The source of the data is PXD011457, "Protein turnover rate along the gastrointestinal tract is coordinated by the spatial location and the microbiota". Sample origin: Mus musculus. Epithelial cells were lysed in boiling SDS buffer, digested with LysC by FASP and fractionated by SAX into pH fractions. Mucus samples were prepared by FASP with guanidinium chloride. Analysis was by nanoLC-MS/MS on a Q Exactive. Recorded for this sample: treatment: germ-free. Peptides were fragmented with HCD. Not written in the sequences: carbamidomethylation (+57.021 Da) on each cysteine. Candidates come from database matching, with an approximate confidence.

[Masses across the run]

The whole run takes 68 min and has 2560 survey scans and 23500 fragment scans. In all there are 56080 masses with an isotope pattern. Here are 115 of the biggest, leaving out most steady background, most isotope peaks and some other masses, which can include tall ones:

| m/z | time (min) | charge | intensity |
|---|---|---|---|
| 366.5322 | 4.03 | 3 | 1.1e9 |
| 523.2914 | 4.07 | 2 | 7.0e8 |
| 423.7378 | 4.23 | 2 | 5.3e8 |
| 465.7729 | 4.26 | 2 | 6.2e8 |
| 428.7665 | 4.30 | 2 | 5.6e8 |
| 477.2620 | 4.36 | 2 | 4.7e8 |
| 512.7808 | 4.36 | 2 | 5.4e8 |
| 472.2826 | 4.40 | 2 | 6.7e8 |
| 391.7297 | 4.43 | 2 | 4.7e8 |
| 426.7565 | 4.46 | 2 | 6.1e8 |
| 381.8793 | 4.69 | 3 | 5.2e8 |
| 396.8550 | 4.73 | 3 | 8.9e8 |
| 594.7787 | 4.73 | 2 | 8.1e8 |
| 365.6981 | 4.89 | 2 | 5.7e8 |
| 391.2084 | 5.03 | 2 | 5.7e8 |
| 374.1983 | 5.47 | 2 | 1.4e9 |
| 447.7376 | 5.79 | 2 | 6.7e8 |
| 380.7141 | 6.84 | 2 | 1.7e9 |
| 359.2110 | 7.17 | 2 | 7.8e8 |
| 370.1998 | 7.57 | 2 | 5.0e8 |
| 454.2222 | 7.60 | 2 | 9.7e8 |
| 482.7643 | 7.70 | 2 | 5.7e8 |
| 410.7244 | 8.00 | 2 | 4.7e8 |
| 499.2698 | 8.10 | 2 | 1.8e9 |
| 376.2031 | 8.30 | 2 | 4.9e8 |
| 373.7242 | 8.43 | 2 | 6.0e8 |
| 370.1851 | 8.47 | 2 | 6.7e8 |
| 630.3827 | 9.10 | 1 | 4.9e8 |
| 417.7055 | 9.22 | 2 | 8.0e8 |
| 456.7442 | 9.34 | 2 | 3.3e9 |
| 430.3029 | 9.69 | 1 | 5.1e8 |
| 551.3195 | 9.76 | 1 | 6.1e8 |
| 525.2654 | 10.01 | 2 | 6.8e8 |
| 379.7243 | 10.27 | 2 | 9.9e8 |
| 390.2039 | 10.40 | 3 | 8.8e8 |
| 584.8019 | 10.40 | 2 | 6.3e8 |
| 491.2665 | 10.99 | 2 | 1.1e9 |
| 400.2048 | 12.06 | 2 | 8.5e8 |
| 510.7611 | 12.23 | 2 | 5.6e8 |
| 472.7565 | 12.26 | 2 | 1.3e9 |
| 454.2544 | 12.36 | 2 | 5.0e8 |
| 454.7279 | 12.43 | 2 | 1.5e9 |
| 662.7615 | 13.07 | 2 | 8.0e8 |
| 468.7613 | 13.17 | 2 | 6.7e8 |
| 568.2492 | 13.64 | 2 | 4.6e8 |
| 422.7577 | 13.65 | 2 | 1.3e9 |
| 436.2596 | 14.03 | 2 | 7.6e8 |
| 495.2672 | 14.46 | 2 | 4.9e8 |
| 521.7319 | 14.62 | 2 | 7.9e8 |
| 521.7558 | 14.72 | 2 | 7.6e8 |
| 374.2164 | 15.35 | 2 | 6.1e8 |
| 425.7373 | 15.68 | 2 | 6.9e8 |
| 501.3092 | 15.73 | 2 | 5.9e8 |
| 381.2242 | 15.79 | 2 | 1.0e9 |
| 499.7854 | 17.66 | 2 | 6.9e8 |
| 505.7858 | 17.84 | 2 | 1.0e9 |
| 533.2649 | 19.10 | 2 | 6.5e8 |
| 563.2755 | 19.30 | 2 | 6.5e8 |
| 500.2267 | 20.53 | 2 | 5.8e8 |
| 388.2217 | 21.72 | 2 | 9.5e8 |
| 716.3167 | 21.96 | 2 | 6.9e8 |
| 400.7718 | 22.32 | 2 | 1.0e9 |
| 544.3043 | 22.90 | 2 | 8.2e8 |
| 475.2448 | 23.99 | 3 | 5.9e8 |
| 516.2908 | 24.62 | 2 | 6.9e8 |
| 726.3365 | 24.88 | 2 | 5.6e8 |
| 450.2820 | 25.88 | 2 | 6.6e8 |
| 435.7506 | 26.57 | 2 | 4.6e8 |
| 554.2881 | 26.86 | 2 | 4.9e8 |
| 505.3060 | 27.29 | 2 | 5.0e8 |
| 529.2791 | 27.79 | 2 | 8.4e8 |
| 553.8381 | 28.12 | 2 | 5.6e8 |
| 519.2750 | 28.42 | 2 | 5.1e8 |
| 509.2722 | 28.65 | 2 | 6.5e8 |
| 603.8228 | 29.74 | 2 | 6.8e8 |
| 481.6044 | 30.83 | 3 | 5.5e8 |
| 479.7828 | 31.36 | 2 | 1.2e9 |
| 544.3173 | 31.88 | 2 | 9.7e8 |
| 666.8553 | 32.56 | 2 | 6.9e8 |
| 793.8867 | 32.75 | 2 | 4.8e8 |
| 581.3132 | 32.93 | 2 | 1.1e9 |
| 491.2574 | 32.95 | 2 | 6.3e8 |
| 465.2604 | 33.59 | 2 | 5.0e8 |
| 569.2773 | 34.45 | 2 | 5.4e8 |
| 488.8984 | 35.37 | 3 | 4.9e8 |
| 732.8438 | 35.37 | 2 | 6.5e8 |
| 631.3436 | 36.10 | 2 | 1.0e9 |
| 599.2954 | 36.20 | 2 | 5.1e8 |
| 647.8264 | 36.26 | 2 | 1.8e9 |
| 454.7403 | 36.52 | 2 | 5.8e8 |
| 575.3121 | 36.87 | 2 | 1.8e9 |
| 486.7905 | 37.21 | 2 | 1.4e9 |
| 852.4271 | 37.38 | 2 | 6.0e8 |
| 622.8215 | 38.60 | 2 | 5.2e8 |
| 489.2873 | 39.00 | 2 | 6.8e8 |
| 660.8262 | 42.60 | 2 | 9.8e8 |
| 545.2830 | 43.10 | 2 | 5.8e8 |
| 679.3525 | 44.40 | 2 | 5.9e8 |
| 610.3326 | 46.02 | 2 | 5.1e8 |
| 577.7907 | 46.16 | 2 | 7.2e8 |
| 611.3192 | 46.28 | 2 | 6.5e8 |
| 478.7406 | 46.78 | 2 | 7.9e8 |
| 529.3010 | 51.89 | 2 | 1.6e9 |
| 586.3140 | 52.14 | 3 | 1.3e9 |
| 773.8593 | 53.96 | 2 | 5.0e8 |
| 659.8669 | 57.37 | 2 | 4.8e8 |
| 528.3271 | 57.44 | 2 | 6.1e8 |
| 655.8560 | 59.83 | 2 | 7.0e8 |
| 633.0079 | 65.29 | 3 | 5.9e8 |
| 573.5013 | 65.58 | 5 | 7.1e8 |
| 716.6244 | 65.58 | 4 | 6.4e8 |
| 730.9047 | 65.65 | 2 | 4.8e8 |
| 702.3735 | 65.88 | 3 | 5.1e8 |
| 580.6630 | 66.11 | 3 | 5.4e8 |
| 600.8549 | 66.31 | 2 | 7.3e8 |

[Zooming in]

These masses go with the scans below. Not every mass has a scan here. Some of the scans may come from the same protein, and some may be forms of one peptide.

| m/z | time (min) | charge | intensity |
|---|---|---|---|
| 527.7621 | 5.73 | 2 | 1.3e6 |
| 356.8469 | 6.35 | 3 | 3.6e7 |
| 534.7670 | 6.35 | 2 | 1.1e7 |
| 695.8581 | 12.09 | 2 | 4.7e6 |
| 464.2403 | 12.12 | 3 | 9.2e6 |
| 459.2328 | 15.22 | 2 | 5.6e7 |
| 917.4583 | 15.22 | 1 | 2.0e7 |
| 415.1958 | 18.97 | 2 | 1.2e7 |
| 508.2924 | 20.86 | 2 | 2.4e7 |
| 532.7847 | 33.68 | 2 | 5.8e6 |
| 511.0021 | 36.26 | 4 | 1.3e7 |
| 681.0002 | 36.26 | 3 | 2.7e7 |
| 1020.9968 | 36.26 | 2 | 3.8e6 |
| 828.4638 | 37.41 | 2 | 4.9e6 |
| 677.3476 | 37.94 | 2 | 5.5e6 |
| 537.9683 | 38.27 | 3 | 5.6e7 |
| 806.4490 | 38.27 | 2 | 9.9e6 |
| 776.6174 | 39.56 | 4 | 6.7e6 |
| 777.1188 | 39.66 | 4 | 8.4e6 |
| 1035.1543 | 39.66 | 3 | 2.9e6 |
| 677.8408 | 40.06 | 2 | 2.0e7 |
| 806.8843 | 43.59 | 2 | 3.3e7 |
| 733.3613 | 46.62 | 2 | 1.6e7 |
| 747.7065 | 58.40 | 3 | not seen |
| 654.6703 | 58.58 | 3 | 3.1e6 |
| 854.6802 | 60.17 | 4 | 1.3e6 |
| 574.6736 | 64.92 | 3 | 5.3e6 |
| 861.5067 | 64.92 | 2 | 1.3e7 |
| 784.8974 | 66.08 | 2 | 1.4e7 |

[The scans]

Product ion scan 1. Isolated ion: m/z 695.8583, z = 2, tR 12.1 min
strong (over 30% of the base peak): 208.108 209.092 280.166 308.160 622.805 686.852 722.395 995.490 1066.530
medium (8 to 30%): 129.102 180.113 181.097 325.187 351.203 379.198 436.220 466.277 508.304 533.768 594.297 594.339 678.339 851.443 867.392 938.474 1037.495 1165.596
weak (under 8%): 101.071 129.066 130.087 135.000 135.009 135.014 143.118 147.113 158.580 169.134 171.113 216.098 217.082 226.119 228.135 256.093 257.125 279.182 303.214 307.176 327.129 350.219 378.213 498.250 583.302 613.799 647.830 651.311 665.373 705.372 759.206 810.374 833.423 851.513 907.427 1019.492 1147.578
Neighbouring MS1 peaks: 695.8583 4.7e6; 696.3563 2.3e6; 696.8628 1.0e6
Ranked matches:
- QPVAGSEGAQYRK | 99%
From: Testin (Tes, P47226)
Identified fragments:
ion	m/z
p-H2O²⁺	686.852
b2-H2O	208.108
b12²⁺	622.805
y9	995.490
y6	722.395
y10	1066.530
b3-NH3	308.160
b2-NH3	209.092
y11	1165.596
y8	938.474
y10²⁺	533.768
y7	851.443
b4-NH3	379.198
b3	325.187
y1-H2O	129.102
y3	466.277
b5-NH3	436.220
y4	594.339
y1-NH3	130.087
b4-H2O	378.213
a1	101.071
b3-H2O	307.176
b12-H2O²⁺	613.799
y5	665.373
y9²⁺	498.250
internal SE	217.082
y1	147.113
internal AG	129.066
internal VA	171.113
internal VAG	228.135
y7-H2O	833.423
b2	226.119
b7-H2O	651.311
internal VA-CO	143.118
y2	303.214
b10-H2O	907.427
internal AGS	216.098
internal GAQ	257.125
y11-H2O	1147.578
y6-NH3	705.372
y11²⁺	583.302

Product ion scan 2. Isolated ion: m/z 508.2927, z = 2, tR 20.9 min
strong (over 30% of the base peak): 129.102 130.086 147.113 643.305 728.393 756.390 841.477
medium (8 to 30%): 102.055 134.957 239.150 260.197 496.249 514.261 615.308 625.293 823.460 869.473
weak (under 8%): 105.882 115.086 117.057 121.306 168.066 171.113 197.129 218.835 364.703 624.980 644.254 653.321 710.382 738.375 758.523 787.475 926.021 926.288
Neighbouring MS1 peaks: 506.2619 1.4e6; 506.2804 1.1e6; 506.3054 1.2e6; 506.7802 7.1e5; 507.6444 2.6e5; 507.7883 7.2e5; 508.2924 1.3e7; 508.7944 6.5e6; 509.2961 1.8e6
Ranked matches:
- EEVREILK | 65%
- EDRLELLK | 15%
- another sequence or form | 20%
Identified fragments, assuming the first:
ion	m/z
y1-NH3	130.086
y1	147.113
y1-H2O	129.102
b6	756.390
b5	643.305
a7	841.477
a6	728.393
a5	615.308
b5-H2O	625.293
b7	869.473
a1	102.055
b4	514.261
y2	260.197
b4-H2O	496.249
b6-H2O	738.375

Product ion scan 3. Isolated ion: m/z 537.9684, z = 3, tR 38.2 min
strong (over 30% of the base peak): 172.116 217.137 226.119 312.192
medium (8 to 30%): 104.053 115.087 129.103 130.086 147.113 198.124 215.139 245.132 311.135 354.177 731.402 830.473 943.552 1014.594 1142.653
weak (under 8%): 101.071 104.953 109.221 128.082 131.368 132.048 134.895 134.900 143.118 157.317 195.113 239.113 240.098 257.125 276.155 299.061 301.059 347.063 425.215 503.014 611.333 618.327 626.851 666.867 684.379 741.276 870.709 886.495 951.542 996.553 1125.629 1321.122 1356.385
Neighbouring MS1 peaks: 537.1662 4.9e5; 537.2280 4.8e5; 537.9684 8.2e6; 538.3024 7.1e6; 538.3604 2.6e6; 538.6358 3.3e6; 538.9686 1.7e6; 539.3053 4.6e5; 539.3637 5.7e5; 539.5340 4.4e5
Ranked matches:
- MIPQQALVIRDAEK | 99%
From: Potassium-transporting ATPase alpha chain 2 (Atp12a, Q9Z1W8)
Identified fragments:
ion	m/z
a2	217.137
internal PQ	226.119
y9	1014.594
imm M	104.053
internal PQ-CO	198.124
y1-H2O	129.103
y1	147.113
y7	830.473
internal PQQ	354.177
y6	731.402
y1-NH3	130.086
y10	1142.653
y8	943.552
b2	245.132
internal PQQA	425.215
y12²⁺	684.379
y10-NH3	1125.629
y11-H2O²⁺	626.851
imm Q	101.071
internal QQ	257.125
y2	276.155

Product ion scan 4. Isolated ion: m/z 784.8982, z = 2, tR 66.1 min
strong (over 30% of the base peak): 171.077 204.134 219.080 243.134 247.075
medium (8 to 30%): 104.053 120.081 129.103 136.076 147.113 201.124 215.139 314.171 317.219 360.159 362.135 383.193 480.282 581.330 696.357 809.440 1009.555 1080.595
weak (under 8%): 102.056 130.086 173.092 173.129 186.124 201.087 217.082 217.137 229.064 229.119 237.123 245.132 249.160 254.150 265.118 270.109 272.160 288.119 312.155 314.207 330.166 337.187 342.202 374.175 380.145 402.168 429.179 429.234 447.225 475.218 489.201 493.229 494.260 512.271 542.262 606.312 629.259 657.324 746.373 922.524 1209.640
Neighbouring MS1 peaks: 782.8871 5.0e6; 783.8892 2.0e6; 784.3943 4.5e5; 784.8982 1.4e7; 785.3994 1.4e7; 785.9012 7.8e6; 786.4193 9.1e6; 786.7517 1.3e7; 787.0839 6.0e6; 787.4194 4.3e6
Ranked matches:
- DMLEASILDTYLGK | 99%
From: T-complex protein 1 subunit theta (Cct8, P42932)
Identified fragments:
ion	m/z
b2	247.075
a2	219.080
y2	204.134
internal LE	243.134
y7	809.440
y3	317.219
y5	581.330
b3	360.159
y4	480.282
internal LE-CO	215.139
y10	1080.595
imm Y	136.076
y6	696.357
y9	1009.555
y1	147.113
y1-H2O	129.103
internal SI	201.124
internal DTY-H2O	362.135
imm M	104.053
internal LEA	314.171
internal LDT	330.166
y8	922.524
internal ASI-H2O	254.150
internal EAS-H2O	270.109
internal LD	229.119
y11	1209.640
internal TY	265.118
internal LDT-H2O	312.155
y2-H2O	186.124
b4	489.201
internal SI-CO	173.129
internal ML-CO	217.137
internal LDTY	493.229
y1-NH3	130.086
internal ML	245.132
internal ILD	342.202
internal DT	217.082
internal SILD	429.234
internal MLE	374.175
b6-H2O	629.259
internal ASI	272.160
imm E	102.056
internal TY-CO	237.123
b2-H2O	229.064
internal EAS	288.119
internal SIL	314.207
internal DTY	380.145
internal EA	201.087
internal EA-CO	173.092

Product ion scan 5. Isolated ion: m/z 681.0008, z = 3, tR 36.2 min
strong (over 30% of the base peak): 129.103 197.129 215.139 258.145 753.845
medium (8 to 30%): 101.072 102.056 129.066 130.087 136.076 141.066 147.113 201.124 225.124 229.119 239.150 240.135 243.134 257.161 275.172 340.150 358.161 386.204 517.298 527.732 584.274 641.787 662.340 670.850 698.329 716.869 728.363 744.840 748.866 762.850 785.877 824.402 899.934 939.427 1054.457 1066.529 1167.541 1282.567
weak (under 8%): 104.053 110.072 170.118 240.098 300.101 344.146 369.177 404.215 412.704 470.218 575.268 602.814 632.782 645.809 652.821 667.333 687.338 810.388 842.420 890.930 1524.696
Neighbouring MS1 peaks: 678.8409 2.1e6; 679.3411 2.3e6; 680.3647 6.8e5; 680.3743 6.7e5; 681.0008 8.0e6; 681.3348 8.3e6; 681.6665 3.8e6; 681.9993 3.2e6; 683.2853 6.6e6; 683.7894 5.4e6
Ranked matches:
- ELDLDDHRLSNTDLEQK | 99%
From: Potassium-transporting ATPase alpha chain 2 (Atp12a, Q9Z1W8)
Identified fragments:
ion	m/z
a2	215.139
y1-H2O	129.103
y2-NH3	258.145
b13-H2O²⁺	753.845
y1	147.113
y11²⁺	670.850
b2-H2O	225.124
internal LS	201.124
y2-H2O	257.161
y1-NH3	130.087
a1	102.056
b3-H2O	340.150
y2	275.172
y4	517.298
y15²⁺	899.934
y3-H2O	386.204
internal LD	229.119
imm Q	101.072
b13²⁺	762.850
b2	243.134
y13²⁺	785.877
b3	358.161
b16-NH3²⁺	939.427
y12²⁺	728.363
y11-NH3²⁺	662.340
b13	1524.696
y14²⁺	842.420
imm H	110.072
y3	404.215
internal DLD	344.146
b14-H2O²⁺	810.388
b11-H2O²⁺	645.809
y15-H2O²⁺	890.930

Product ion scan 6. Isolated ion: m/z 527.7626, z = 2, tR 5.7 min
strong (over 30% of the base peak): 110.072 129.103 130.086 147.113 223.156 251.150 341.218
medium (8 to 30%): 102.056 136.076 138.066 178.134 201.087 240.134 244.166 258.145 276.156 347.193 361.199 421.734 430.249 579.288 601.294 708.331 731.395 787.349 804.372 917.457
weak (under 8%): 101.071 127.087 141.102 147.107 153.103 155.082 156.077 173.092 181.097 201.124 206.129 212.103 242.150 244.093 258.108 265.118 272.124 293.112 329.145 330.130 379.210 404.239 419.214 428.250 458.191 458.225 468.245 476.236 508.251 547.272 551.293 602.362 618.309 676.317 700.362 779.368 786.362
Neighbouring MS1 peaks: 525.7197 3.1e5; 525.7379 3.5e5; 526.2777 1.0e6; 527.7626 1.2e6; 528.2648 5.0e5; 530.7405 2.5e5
Ranked matches:
- HLQEAEAEK | 99%
From: Laminin subunit alpha-3 (Lama3, Q61789)
Identified fragments:
ion	m/z
imm H	110.072
y1-H2O	129.103
y1-NH3	130.086
a2	223.156
y1	147.113
b2	251.150
imm E	102.056
y2-H2O	258.145
y3	347.193
b6	708.331
y2	276.156
internal EA	201.087
y8	917.457
y7	804.372
y7-NH3	787.349
b3-H2O	361.199
b5	579.288
y5	547.272
b4	508.251
internal QEA	329.145
imm Q	101.071
internal QE	258.108
internal LQ	242.150
internal EA-CO	173.092
y7-H2O	786.362
internal AEA	272.124
b3	379.210
y4-H2O	458.225
b7	779.368
internal QEAE	458.191
y6	676.317
internal EAE	330.130
y4	476.236
a5	551.293

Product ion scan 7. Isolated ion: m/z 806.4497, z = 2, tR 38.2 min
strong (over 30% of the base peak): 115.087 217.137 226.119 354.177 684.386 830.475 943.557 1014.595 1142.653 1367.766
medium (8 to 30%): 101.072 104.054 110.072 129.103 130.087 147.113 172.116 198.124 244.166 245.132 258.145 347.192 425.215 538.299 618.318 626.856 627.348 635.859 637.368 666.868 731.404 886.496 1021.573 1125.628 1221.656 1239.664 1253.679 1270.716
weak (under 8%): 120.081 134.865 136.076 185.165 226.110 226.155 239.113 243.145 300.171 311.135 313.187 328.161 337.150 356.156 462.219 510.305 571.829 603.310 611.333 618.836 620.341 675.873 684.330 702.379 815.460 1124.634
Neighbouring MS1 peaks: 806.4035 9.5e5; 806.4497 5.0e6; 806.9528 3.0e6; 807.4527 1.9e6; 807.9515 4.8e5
Same neutral mass as scan 3, at another charge and at about the same time. The peaks in common include scan 3's b2, y1, y6, y7, y8, y9, y10 and y12²⁺.
Ranked matches:
- MIPQQALVIRDAEK | 99%
From: Potassium-transporting ATPase alpha chain 2 (Atp12a, Q9Z1W8)
Identified fragments:
ion	m/z
internal PQ	226.119
y12²⁺	684.386
a2	217.137
y10	1142.653
y9	1014.595
internal PQQ	354.177
y12	1367.766
y8	943.557
y7	830.475
internal PQ-CO	198.124
internal PQQA	425.215
y1-H2O	129.103
y6	731.404
y1	147.113
y1-NH3	130.087
y5	618.318
imm M	104.054
y11-NH3²⁺	627.348
y10-NH3	1125.628
internal PQQAL	538.299
y11	1270.716
y11-H2O²⁺	626.856
b2	245.132
y11²⁺	635.859
imm Q	101.072
y11-NH3	1253.679
internal PQQALV	637.368
y3	347.192
y2-H2O	258.145
y12-NH3²⁺	675.873
internal QAL	313.187
y4	462.219
internal QQA	328.161
y10-H2O	1124.634
y10²⁺	571.829

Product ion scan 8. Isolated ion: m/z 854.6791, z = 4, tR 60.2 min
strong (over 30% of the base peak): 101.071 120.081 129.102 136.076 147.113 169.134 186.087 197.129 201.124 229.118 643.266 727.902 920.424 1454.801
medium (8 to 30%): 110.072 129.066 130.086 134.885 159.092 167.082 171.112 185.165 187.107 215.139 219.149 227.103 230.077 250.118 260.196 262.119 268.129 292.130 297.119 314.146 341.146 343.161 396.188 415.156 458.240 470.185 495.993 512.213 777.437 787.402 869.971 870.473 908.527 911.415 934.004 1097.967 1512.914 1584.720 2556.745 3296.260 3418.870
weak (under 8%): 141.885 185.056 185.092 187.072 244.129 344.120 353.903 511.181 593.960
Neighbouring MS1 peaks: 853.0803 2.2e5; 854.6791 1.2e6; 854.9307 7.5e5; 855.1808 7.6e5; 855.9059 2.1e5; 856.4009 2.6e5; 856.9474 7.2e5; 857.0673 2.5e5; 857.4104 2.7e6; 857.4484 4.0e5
Ranked matches:
- DINDNAPVFNPSTYQGQVPENEVNARIATLK via the M+1 peak | 90%
From: Cadherin-1 (Cdh1, P09803)
Identified fragments:
ion	m/z
a2	201.124
y13²⁺	727.902
imm Y	136.076
imm F	120.081
y13	1454.801
y1	147.113
y1-H2O	129.102
internal PV	197.129
internal NA	186.087
internal PV-CO	169.134
b2	229.118
imm Q	101.071
b6	643.266
internal QGQ	314.146
internal ND	230.077
internal FN	262.119
y14²⁺	777.437
y16²⁺ isotope	870.473
y1-NH3	130.086
internal NDNA	415.156
internal YQ	292.130
y2	260.196
internal PEN	341.146
b3	343.161
y17²⁺	934.004
y16²⁺	869.971
internal PENE	470.185
internal PS-H2O	167.082
internal PE	227.103
internal PVFN	458.240
internal TL	215.139
internal PS	185.092
internal NDN	344.120

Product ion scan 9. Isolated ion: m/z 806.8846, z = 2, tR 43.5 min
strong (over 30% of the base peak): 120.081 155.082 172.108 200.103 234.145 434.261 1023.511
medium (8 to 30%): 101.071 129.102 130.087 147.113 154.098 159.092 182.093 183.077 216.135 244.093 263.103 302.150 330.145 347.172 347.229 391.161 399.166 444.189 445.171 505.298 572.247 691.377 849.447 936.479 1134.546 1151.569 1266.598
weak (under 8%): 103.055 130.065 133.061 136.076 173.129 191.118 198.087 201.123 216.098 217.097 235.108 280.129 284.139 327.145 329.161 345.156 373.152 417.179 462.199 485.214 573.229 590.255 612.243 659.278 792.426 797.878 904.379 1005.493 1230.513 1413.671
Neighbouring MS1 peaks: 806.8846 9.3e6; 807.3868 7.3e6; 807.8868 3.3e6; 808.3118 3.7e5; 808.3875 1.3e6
Ranked matches:
- QAFDQSSGTWASLSK | 99%
From: Potassium-transporting ATPase alpha chain 2 (Atp12a, Q9Z1W8)
Identified fragments:
ion	m/z
imm F	120.081
y2	234.145
y4	434.261
a2	172.108
b2	200.103
y10	1023.511
y5	505.298
internal FD	263.103
b2-H2O	182.093
y9	936.479
b4-H2O	444.189
y1-H2O	129.102
y1	147.113
imm W	159.092
b3-NH3	330.145
y8	849.447
y6	691.377
y3	347.229
b3	347.172
a1	101.071
b4-NH3	445.171
b5-H2O	572.247
internal DQ	244.093
y1-NH3	130.087
b2-NH3	183.077
y11-NH3	1134.546
y2-H2O	216.135
y11	1151.569
internal FDQ	391.161
y12	1266.598
internal SL	201.123
b4	462.199
b9-H2O	904.379
internal GTW-H2O	327.145
p-H2O²⁺	797.878
b3-H2O	329.161
internal GTW	345.156
internal FD-CO	235.108
y7	792.426
internal QS	216.098
y13	1413.671
b6-H2O	659.278
internal SL-CO	173.129
b5	590.255
b5-NH3	573.229
internal QS-H2O	198.087
y10-H2O	1005.493

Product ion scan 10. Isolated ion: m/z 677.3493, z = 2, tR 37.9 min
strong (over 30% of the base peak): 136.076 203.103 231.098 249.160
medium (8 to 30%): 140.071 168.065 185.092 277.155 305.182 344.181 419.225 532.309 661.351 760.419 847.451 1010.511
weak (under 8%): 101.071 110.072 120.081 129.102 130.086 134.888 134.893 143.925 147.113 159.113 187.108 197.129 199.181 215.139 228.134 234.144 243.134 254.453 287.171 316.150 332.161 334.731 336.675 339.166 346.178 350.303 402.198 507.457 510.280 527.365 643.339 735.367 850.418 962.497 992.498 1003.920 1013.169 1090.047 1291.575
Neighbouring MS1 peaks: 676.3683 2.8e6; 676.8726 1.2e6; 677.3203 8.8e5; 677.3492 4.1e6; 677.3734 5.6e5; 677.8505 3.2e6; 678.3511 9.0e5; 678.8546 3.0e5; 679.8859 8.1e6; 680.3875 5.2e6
Ranked matches:
- TEIYSVELNGTK | 99%
From: Potassium-transporting ATPase alpha chain 2 (Atp12a, Q9Z1W8)
Identified fragments:
ion	m/z
b2	231.098
a2	203.103
imm Y	136.076
internal IY-CO	249.160
y8	847.451
internal IY	277.155
y5	532.309
y9	1010.511
y4	419.225
y6	661.351
y3	305.182
b3	344.181
y7	760.419
y1-H2O	129.102
y1	147.113
internal EI	243.134
internal SV	187.108
y4-NH3	402.198
internal EI-CO	215.139
internal SV-CO	159.113
internal SVE	316.150
y3-H2O	287.171
internal LN	228.134
y1-NH3	130.086
y9-H2O	992.498
y6-H2O	643.339

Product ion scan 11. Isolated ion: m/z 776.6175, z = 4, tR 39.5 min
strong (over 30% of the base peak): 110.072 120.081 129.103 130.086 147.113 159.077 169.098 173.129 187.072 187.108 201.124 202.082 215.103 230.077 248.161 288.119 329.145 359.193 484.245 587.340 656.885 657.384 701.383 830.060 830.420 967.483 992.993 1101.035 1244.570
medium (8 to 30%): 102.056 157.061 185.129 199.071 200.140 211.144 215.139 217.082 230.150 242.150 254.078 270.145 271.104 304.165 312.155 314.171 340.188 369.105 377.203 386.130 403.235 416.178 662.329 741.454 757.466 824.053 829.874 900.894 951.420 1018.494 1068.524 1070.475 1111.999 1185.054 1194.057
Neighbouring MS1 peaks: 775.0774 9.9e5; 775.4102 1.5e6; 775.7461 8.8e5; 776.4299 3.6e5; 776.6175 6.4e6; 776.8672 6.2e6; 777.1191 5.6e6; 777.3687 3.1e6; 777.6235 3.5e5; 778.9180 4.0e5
Ranked matches:
- VDNSSLTGESEPQARSTEFTHENPLETK | 99%
From: Potassium-transporting ATPase alpha chain 2 (Atp12a, Q9Z1W8)
Identified fragments:
ion	m/z
y17²⁺	992.993
y2	248.161
y5	587.340
y1-H2O	129.103
y22³⁺	830.060
imm H	110.072
y1	147.113
y19²⁺	1101.035
b2	215.103
internal NS	202.082
internal SL-CO	173.129
internal TG	159.077
y6	701.383
internal GE	187.072
y22²⁺	1244.570
internal DN	230.077
y8²⁺	484.245
y1-NH3	130.086
y3-H2O	359.193
y8	967.483
internal TGE	288.119
internal SL	201.124
b3	329.145
imm F	120.081
y7	830.420
a2	187.108
imm E	102.056
y21²⁺	1194.057
internal LT	215.139
internal ES	217.082
y2-H2O	230.150
y21-H2O²⁺	1185.054
internal PL	211.144
y17³⁺	662.329
internal ES-H2O	199.071
b4	416.178
b16²⁺	829.874
y9	1068.524
internal PLE	340.188
y3	377.203

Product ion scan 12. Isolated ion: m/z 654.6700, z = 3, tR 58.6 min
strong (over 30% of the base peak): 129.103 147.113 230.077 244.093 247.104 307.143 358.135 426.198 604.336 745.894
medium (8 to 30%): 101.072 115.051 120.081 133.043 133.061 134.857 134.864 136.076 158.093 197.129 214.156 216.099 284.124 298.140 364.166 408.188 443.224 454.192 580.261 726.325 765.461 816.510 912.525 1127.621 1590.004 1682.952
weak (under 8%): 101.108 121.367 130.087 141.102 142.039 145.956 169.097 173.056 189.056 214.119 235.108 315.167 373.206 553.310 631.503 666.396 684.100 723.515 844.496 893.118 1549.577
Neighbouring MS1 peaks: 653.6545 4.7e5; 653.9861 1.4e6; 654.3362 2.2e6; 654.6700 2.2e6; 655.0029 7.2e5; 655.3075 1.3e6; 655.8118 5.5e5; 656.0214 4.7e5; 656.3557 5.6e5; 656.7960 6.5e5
Ranked matches:
- GGDQIPADIRLVFSQGCK via the M+1 peak | 99%
From: Potassium-transporting ATPase alpha chain 2 (Atp12a, Q9Z1W8)
Identified fragments:
ion	m/z
y13²⁺	745.894
b3	230.077
y10²⁺	604.336
internal DQ	244.093
y1	147.113
y1-H2O	129.103
b4	358.135
y2	307.143
internal PAD	284.124
y3	364.166
b2	115.051
imm C(cam)	133.043
imm F	120.081
imm Q	101.072
b5-NH3	454.192
y6	726.325
internal SQ	216.099
imm K	101.108
internal PADIRL	666.396
internal PA	169.097
internal FS	235.108
internal GD	173.056
y1-NH3	130.087
internal PA-CO	141.102
internal PADIR	553.310

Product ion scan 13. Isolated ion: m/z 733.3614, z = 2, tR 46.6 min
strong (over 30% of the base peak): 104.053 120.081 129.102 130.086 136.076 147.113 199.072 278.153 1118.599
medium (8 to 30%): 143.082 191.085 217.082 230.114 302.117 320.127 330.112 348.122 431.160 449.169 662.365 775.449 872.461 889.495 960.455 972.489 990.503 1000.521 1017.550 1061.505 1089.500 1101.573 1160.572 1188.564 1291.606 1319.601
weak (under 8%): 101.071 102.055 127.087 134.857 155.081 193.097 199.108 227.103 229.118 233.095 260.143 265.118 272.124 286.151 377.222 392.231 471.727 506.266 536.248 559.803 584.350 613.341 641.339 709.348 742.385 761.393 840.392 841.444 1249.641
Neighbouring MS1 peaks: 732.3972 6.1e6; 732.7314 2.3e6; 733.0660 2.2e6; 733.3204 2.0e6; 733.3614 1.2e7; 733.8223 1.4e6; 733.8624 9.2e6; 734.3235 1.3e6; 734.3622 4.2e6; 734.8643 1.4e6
Ranked matches:
- [Acetyl]-SSMTQNLREVMK | 99%
From: Acyl-coenzyme A thioesterase 13 (Acot13, Q9CQR4)
Identified fragments:
ion	m/z
imm M	104.053
y1	147.113
y1-H2O	129.102
y9	1118.599
y1-NH3	130.086
b2-H2O	199.072
y2	278.153
a10	1160.572
y8	1017.550
b9	1089.500
y7	889.495
b3	348.122
y6	775.449
b4	449.169
a9	1061.505
b3-H2O	330.112
b2	217.082
b4-H2O	431.160
b10	1188.564
a3	320.127
y5	662.365
y8-NH3	1000.521
b11	1319.601
b8	960.455
y7-NH3	872.461
y9-NH3	1101.573
a11	1291.606
internal TQ	230.114
y10	1249.641
imm Q	101.071
y3	377.222
y9²⁺	559.803
internal MT	233.095
y2-H2O	260.143
a1	102.055
b9-H2O²⁺	536.248
y4	506.266
b8-H2O²⁺	471.727
internal EV	229.118
internal RE	286.151

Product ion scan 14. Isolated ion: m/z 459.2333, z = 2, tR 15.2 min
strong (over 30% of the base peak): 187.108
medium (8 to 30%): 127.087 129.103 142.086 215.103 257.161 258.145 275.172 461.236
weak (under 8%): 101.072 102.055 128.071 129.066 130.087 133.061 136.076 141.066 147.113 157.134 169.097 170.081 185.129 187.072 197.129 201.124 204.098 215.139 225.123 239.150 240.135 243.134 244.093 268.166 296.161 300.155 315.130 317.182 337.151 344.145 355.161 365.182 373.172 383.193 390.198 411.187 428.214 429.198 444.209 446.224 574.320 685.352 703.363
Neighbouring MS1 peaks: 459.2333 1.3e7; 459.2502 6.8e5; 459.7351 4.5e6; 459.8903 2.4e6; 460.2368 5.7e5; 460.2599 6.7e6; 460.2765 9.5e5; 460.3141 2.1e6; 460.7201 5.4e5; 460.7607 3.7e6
Ranked matches:
- DVELADQK | 99%
From: Potassium-transporting ATPase alpha chain 2 (Atp12a, Q9Z1W8)
Identified fragments:
ion	m/z
a2	187.108
y2-NH3	258.145
b2	215.103
y2	275.172
y4	461.236
y2-H2O	257.161
y1-H2O	129.103
y6	703.363
y3	390.198
y5	574.320
y1	147.113
internal EL-CO	215.139
y6-H2O	685.352
b3	344.145
internal AD	187.072
imm E	102.055
y1-NH3	130.087
internal EL	243.134
internal DQ	244.093
imm Q	101.072
internal ADQ	315.130
internal LAD	300.155
internal EL-H2O	225.123
internal LA	185.129
y3-NH3	373.172
y4-NH3	444.209
internal ELAD	429.198
internal LADQ	428.214
internal LA-CO	157.134

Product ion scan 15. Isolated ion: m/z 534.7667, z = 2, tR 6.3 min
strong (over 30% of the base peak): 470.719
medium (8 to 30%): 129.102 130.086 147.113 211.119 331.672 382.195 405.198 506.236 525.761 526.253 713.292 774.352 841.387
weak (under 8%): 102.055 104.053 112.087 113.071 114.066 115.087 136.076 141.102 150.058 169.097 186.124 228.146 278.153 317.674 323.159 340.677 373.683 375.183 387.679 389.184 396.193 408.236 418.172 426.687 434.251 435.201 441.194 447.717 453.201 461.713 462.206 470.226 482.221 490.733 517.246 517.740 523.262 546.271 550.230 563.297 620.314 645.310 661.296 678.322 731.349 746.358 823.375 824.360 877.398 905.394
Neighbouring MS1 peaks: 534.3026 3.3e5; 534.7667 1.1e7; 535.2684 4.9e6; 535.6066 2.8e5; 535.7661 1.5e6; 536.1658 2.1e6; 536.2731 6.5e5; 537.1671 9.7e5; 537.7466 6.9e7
Ranked matches:
- ARYDREMK | 99%
From: High mobility group protein B2 (Hmgb2, P30681)
Identified fragments:
ion	m/z
b2-NH3	211.119
p-NH3²⁺	526.253
y1-H2O	129.102
b4	506.236
y1	147.113
b6-NH3	774.352
y1-NH3	130.086
y6	841.387
p-H2O²⁺	525.761
b5²⁺	331.672
imm M	104.053
b6²⁺	396.193
y4	563.297
internal RYD	435.201
y2	278.153
b5-NH3	645.310
b2	228.146
b7²⁺	461.713
imm Y	136.076
b7-NH3	905.394
y6-NH3	824.360
imm E	102.055
b6-NH3²⁺	387.679
y6-H2O	823.375
y5	678.322
y7-NH3²⁺	490.733
y3-H2O	389.184
imm R-NH3	112.087
y4-NH3	546.271
y5-NH3	661.296
b7-NH3²⁺	453.201
b5-NH3²⁺	323.159

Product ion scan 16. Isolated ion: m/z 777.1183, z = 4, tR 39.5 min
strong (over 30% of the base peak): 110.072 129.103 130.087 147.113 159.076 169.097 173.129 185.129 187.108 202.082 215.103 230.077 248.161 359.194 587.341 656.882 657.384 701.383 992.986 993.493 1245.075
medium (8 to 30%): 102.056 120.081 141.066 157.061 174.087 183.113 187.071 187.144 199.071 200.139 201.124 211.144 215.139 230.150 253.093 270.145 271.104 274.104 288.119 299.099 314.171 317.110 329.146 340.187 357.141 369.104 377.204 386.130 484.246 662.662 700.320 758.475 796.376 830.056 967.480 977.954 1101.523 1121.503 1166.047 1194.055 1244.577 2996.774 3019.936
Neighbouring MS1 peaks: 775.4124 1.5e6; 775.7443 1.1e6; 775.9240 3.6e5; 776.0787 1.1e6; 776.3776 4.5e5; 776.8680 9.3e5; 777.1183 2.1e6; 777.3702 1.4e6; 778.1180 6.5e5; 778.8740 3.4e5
Ranked matches:
- VDNSSLTGESEPQARSTEFTHENPLETK via the M+2 peak | 90%
From: Potassium-transporting ATPase alpha chain 2 (Atp12a, Q9Z1W8)
Identified fragments:
ion	m/z
y2	248.161
y17²⁺ isotope	993.493
b2	215.103
y5	587.341
imm H	110.072
y1-H2O	129.103
y1	147.113
y1-NH3	130.087
y22²⁺ isotope	1245.075
a2	187.108
y6	701.383
y17²⁺	992.986
y3-H2O	359.194
y21³⁺	796.376
internal TGE	288.119
y22³⁺	830.056
b3	329.146
y21²⁺	1194.055
internal PLE	340.187
y8²⁺	484.246
y3	377.204
internal DNS-H2O	299.099
imm E	102.056
imm F	120.081
y2-H2O	230.150
y22²⁺	1244.577
y8	967.480
b7-NH3	700.320
internal DNS	317.110
internal GES	274.104

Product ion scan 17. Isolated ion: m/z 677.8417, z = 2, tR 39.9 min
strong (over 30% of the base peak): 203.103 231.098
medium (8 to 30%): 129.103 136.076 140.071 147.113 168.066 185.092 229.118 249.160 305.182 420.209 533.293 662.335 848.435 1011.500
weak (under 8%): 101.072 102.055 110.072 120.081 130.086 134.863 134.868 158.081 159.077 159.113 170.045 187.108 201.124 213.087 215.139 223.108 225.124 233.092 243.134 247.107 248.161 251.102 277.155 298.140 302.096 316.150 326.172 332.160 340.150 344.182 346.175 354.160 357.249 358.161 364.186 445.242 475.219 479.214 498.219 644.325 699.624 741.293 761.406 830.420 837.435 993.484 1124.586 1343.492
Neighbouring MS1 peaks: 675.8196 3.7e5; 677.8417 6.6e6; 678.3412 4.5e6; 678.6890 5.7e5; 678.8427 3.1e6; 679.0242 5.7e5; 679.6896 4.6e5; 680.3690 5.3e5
Against scan 10, the neutral mass is about 0.98 Da heavier. Shared peaks include that scan's b2, b3, y1 and y3. Shifted by that mass: scan 10's y4 to 420.209, y5 to 533.293, y6 to 662.335, y7 to 761.406, y8 to 848.435.
Ranked matches:
- TEIYSVELN[Deamidated]GTK | 99%
From: Potassium-transporting ATPase alpha chain 2 (Atp12a, Q9Z1W8)
Identified fragments:
ion	m/z
b2	231.098
a2	203.103
y3	305.182
y9	1011.500
y8	848.435
imm Y	136.076
y4	420.209
y1	147.113
y5	533.293
y6	662.335
y1-H2O	129.103
internal IY-CO	249.160
internal VE	229.118
y7	761.406
b3	344.182
y10	1124.586
internal SVE	316.150
internal SV	187.108
y1-NH3	130.086
internal VE-CO	201.124
y6-H2O	644.325
internal SV-CO	159.113
internal EI-CO	215.139
imm E	102.055
y2	248.161
internal EI-H2O	225.124
y9-H2O	993.484
internal YSVE	479.214
internal EI	243.134
internal YS-CO	223.108
internal IY	277.155
internal GT	159.077
internal IYS-H2O	346.175
internal YS	251.102
internal YS-H2O	233.092
internal ELN[Deamidated]-H2O	340.150
internal IYS	364.186
internal SVE-H2O	298.140
b3-H2O	326.172
internal ELN[Deamidated]	358.161
y8-H2O	830.420
b2-H2O	213.087

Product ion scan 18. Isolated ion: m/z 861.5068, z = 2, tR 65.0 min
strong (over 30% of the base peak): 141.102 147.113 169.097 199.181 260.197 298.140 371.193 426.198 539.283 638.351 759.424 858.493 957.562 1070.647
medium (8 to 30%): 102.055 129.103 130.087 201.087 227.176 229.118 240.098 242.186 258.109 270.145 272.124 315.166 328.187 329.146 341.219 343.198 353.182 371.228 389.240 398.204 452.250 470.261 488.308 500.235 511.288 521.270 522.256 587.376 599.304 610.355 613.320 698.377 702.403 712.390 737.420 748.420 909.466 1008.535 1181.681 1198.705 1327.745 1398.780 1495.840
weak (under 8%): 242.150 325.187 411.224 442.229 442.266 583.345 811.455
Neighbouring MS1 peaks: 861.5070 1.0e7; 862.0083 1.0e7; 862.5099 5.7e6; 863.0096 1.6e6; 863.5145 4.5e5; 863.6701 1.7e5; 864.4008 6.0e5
Ranked matches:
- IIPAEQLVVGDVVEIK | 99%
From: Potassium-transporting ATPase alpha chain 2 (Atp12a, Q9Z1W8)
Identified fragments:
ion	m/z
internal PAE	298.140
internal PAEQ	426.198
y8	858.493
y9	957.562
internal PAEQL	539.283
y7	759.424
a2	199.181
internal PAEQLV	638.351
y10	1070.647
y2	260.197
y1	147.113
internal EQL	371.193
y4	488.308
y3-H2O	371.228
y5	587.376
y3	389.240
internal EQLV	470.261
internal VGD	272.124
y1-H2O	129.103
b2	227.176
internal EQL-H2O	353.182
y12	1327.745
y1-NH3	130.087
internal AEQ	329.146
y14	1495.840
internal VVE	328.187
y14²⁺	748.420
y11	1198.705
y13	1398.780
internal QLV	341.219
y11-NH3	1181.681
y6	702.403
imm E	102.055
y2-H2O	242.186
internal IPAE	411.224
internal AEQL	442.229

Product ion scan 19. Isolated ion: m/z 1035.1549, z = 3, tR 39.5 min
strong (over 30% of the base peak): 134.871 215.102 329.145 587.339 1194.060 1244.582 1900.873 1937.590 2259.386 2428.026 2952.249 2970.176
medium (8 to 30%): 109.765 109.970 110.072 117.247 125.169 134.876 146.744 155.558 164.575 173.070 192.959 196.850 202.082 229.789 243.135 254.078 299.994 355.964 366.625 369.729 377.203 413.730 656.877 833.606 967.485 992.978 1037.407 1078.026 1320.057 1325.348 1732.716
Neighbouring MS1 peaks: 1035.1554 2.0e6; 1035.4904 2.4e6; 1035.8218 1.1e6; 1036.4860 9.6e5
The same neutral mass as scan 11, at another charge and at about the same time. Shared peaks include scan 11's b2, b3, y3, y5, y8, y21²⁺ and y22²⁺.
Ranked matches:
- VDNSSLTGESEPQARSTEFTHENPLETK | 90%
From: Potassium-transporting ATPase alpha chain 2 (Atp12a, Q9Z1W8)
Identified fragments:
ion	m/z
y5	587.339
y22²⁺	1244.582
b3	329.145
y21²⁺	1194.060
b2	215.102
imm H	110.072
y3	377.203
y8	967.485

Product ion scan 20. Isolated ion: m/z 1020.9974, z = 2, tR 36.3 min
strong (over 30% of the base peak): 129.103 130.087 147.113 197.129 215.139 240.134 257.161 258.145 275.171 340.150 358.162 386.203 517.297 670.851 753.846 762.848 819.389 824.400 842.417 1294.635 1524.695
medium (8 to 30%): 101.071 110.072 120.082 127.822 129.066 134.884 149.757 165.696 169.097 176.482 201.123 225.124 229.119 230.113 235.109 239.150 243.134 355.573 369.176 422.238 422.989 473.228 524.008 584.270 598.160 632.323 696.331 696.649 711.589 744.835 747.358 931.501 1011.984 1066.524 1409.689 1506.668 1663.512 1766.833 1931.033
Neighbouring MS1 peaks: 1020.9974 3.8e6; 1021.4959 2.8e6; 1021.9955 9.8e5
Same neutral mass as scan 5, at another charge and at about the same time. Shared peaks include scan 5's b3, b13, b13²⁺, y1, y2, y4, y11²⁺ and y14²⁺.
Ranked matches:
- ELDLDDHRLSNTDLEQK | 99%
From: Potassium-transporting ATPase alpha chain 2 (Atp12a, Q9Z1W8)
Identified fragments:
ion	m/z
y1-H2O	129.103
y2-NH3	258.145
b13-H2O²⁺	753.846
b13	1524.695
y3-H2O	386.203
b13²⁺	762.848
y2-H2O	257.161
y2	275.171
a2	215.139
b14²⁺	819.389
y14²⁺	842.417
y1-NH3	130.087
b3	358.162
b3-H2O	340.150
y1	147.113
y11²⁺	670.851
y4	517.297
imm Q	101.071
p-H2O²⁺	1011.984
b2-H2O	225.124
b15	1766.833
b13-H2O	1506.668
internal LS	201.123
b12-H2O²⁺	696.331
y5	632.323
imm H	110.072
internal LD	229.119
b2	243.134

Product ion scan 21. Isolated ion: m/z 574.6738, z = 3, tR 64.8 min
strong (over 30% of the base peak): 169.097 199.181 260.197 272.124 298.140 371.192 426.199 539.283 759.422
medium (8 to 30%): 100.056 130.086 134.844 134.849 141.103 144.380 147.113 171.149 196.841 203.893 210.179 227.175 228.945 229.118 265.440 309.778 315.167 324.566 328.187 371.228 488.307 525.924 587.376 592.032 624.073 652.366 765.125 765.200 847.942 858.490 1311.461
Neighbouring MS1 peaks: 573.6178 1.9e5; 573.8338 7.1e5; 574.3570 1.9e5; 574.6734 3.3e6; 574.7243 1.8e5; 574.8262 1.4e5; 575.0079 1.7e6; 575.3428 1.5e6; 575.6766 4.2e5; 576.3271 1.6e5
Same neutral mass as scan 18, in a different charge state and at about the same time. Shared peaks include that scan's b2, y1, y2, y4, y5, y7 and y8.
Ranked matches:
- IIPAEQLVVGDVVEIK | 99%
From: Potassium-transporting ATPase alpha chain 2 (Atp12a, Q9Z1W8)
Identified fragments:
ion	m/z
a2	199.181
internal PAEQ	426.199
internal PAEQL	539.283
internal VGD	272.124
internal PAE	298.140
y7	759.422
internal EQL	371.192
y2	260.197
y3-H2O	371.228
y1	147.113
b6	652.366
y8	858.490
y4	488.307
b2	227.175
y1-NH3	130.086
y5	587.376
internal VVE	328.187

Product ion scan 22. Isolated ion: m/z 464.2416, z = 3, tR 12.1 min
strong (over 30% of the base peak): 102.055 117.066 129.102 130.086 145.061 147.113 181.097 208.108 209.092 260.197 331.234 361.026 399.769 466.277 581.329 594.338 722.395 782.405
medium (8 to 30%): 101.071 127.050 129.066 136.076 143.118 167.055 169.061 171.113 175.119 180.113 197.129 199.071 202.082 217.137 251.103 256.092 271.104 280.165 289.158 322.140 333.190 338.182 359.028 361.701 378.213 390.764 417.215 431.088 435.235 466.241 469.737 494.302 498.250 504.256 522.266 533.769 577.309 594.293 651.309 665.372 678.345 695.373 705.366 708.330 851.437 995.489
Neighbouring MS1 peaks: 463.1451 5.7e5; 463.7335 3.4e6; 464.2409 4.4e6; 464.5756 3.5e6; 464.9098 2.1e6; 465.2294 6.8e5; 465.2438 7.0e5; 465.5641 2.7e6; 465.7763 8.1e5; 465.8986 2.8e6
Same neutral mass as scan 1, at another charge and at about the same time. Shared peaks include scan 1's y3, y4, y5, y6, y7, y9, y9²⁺ and y10²⁺.
Ranked matches:
- QPVAGSEGAQYRK | 99%
From: Testin (Tes, P47226)
Identified fragments:
ion	m/z
y1	147.113
y1-NH3	130.086
y6	722.395
y1-H2O	129.102
b2-NH3	209.092
imm E	102.055
b2-H2O	208.108
y3	466.277
y4	594.338
imm Y	136.076
a1	101.071
y7-H2O²⁺	417.215
b8-H2O	708.330
y9²⁺	498.250
internal VA-CO	143.118
y10²⁺	533.769
b6-H2O	522.266
internal AG	129.066
y5	665.372
y6²⁺	361.701
y9	995.489
y7	851.437
internal PV	197.129
internal VA	171.113
y4-NH3	577.309
b7-H2O	651.309
b5-H2O	435.235
y4-NH3²⁺	289.158
b4-H2O	378.213
y8²⁺	469.737
y6-NH3	705.366
y5²⁺	333.190
Apparently also in the isolation window: GSSNSYAIK [z=2] - b2 145.061, y2 260.197, y3 331.234, y5 581.329, y6 695.373, y7 782.405

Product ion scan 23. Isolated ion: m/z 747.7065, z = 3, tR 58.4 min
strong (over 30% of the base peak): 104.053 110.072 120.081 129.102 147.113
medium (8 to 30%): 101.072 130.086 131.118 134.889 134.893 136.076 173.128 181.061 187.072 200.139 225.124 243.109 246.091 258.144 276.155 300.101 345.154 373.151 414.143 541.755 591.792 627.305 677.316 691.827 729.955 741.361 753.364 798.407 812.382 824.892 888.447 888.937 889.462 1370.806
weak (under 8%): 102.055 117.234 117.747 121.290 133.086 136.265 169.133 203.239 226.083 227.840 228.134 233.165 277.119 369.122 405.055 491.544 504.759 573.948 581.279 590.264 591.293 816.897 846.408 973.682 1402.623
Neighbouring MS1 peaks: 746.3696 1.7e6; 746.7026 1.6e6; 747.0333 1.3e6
Ranked matches: unassigned

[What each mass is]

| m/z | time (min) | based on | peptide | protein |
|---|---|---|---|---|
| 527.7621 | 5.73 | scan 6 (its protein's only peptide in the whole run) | HLQEAEAEK | Lama3 (rests on one peptide) |
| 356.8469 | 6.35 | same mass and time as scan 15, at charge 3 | ARYDREMK | Hmgb2 |
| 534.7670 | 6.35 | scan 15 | ARYDREMK | Hmgb2 |
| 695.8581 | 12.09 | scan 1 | QPVAGSEGAQYRK | Tes |
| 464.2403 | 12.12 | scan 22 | QPVAGSEGAQYRK | Tes |
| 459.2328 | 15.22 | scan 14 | DVELADQK | Atp12a |
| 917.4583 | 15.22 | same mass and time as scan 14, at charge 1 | DVELADQK | Atp12a |
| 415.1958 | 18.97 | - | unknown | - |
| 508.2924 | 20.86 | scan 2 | EEVREILK (uncertain) | - |
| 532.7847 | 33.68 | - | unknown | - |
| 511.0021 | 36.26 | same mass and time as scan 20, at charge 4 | ELDLDDHRLSNTDLEQK | Atp12a |
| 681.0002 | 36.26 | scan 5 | ELDLDDHRLSNTDLEQK | Atp12a |
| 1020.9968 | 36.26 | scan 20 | ELDLDDHRLSNTDLEQK | Atp12a |
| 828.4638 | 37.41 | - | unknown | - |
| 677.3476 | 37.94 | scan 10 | TEIYSVELNGTK | Atp12a |
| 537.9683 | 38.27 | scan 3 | MIPQQALVIRDAEK | Atp12a |
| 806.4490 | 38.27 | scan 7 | MIPQQALVIRDAEK | Atp12a |
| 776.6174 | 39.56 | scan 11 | VDNSSLTGESEPQARSTEFTHENPLETK | Atp12a |
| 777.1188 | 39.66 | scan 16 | VDNSSLTGESEPQARSTEFTHENPLETK via the M+2 peak | Atp12a |
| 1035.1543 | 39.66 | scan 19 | VDNSSLTGESEPQARSTEFTHENPLETK | Atp12a |
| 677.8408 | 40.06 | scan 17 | TEIYSVELN[Deamidated]GTK | Atp12a |
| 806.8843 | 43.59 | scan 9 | QAFDQSSGTWASLSK | Atp12a |
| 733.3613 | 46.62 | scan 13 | [Acetyl]-SSMTQNLREVMK | Acot13 |
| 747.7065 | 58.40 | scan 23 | unknown | - |
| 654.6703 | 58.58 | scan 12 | GGDQIPADIRLVFSQGCK via the M+1 peak | Atp12a |
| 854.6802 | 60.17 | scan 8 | DINDNAPVFNPSTYQGQVPENEVNARIATLK via the M+1 peak | Cdh1 |
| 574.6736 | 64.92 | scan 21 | IIPAEQLVVGDVVEIK | Atp12a |
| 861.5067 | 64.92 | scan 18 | IIPAEQLVVGDVVEIK | Atp12a |
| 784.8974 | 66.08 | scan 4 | DMLEASILDTYLGK | Cct8 |

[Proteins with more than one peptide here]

- Scans 3, 5, 7, 9, 10, 11, 12, 14, 16, 17, 18, 19, 20 and 21: 8 peptides of Potassium-transporting ATPase alpha chain 2 (Atp12a, Q9Z1W8). These scans cover residues 5-24, 50-66, 175-188, 190-251 and 420-434 of its 1035 residues.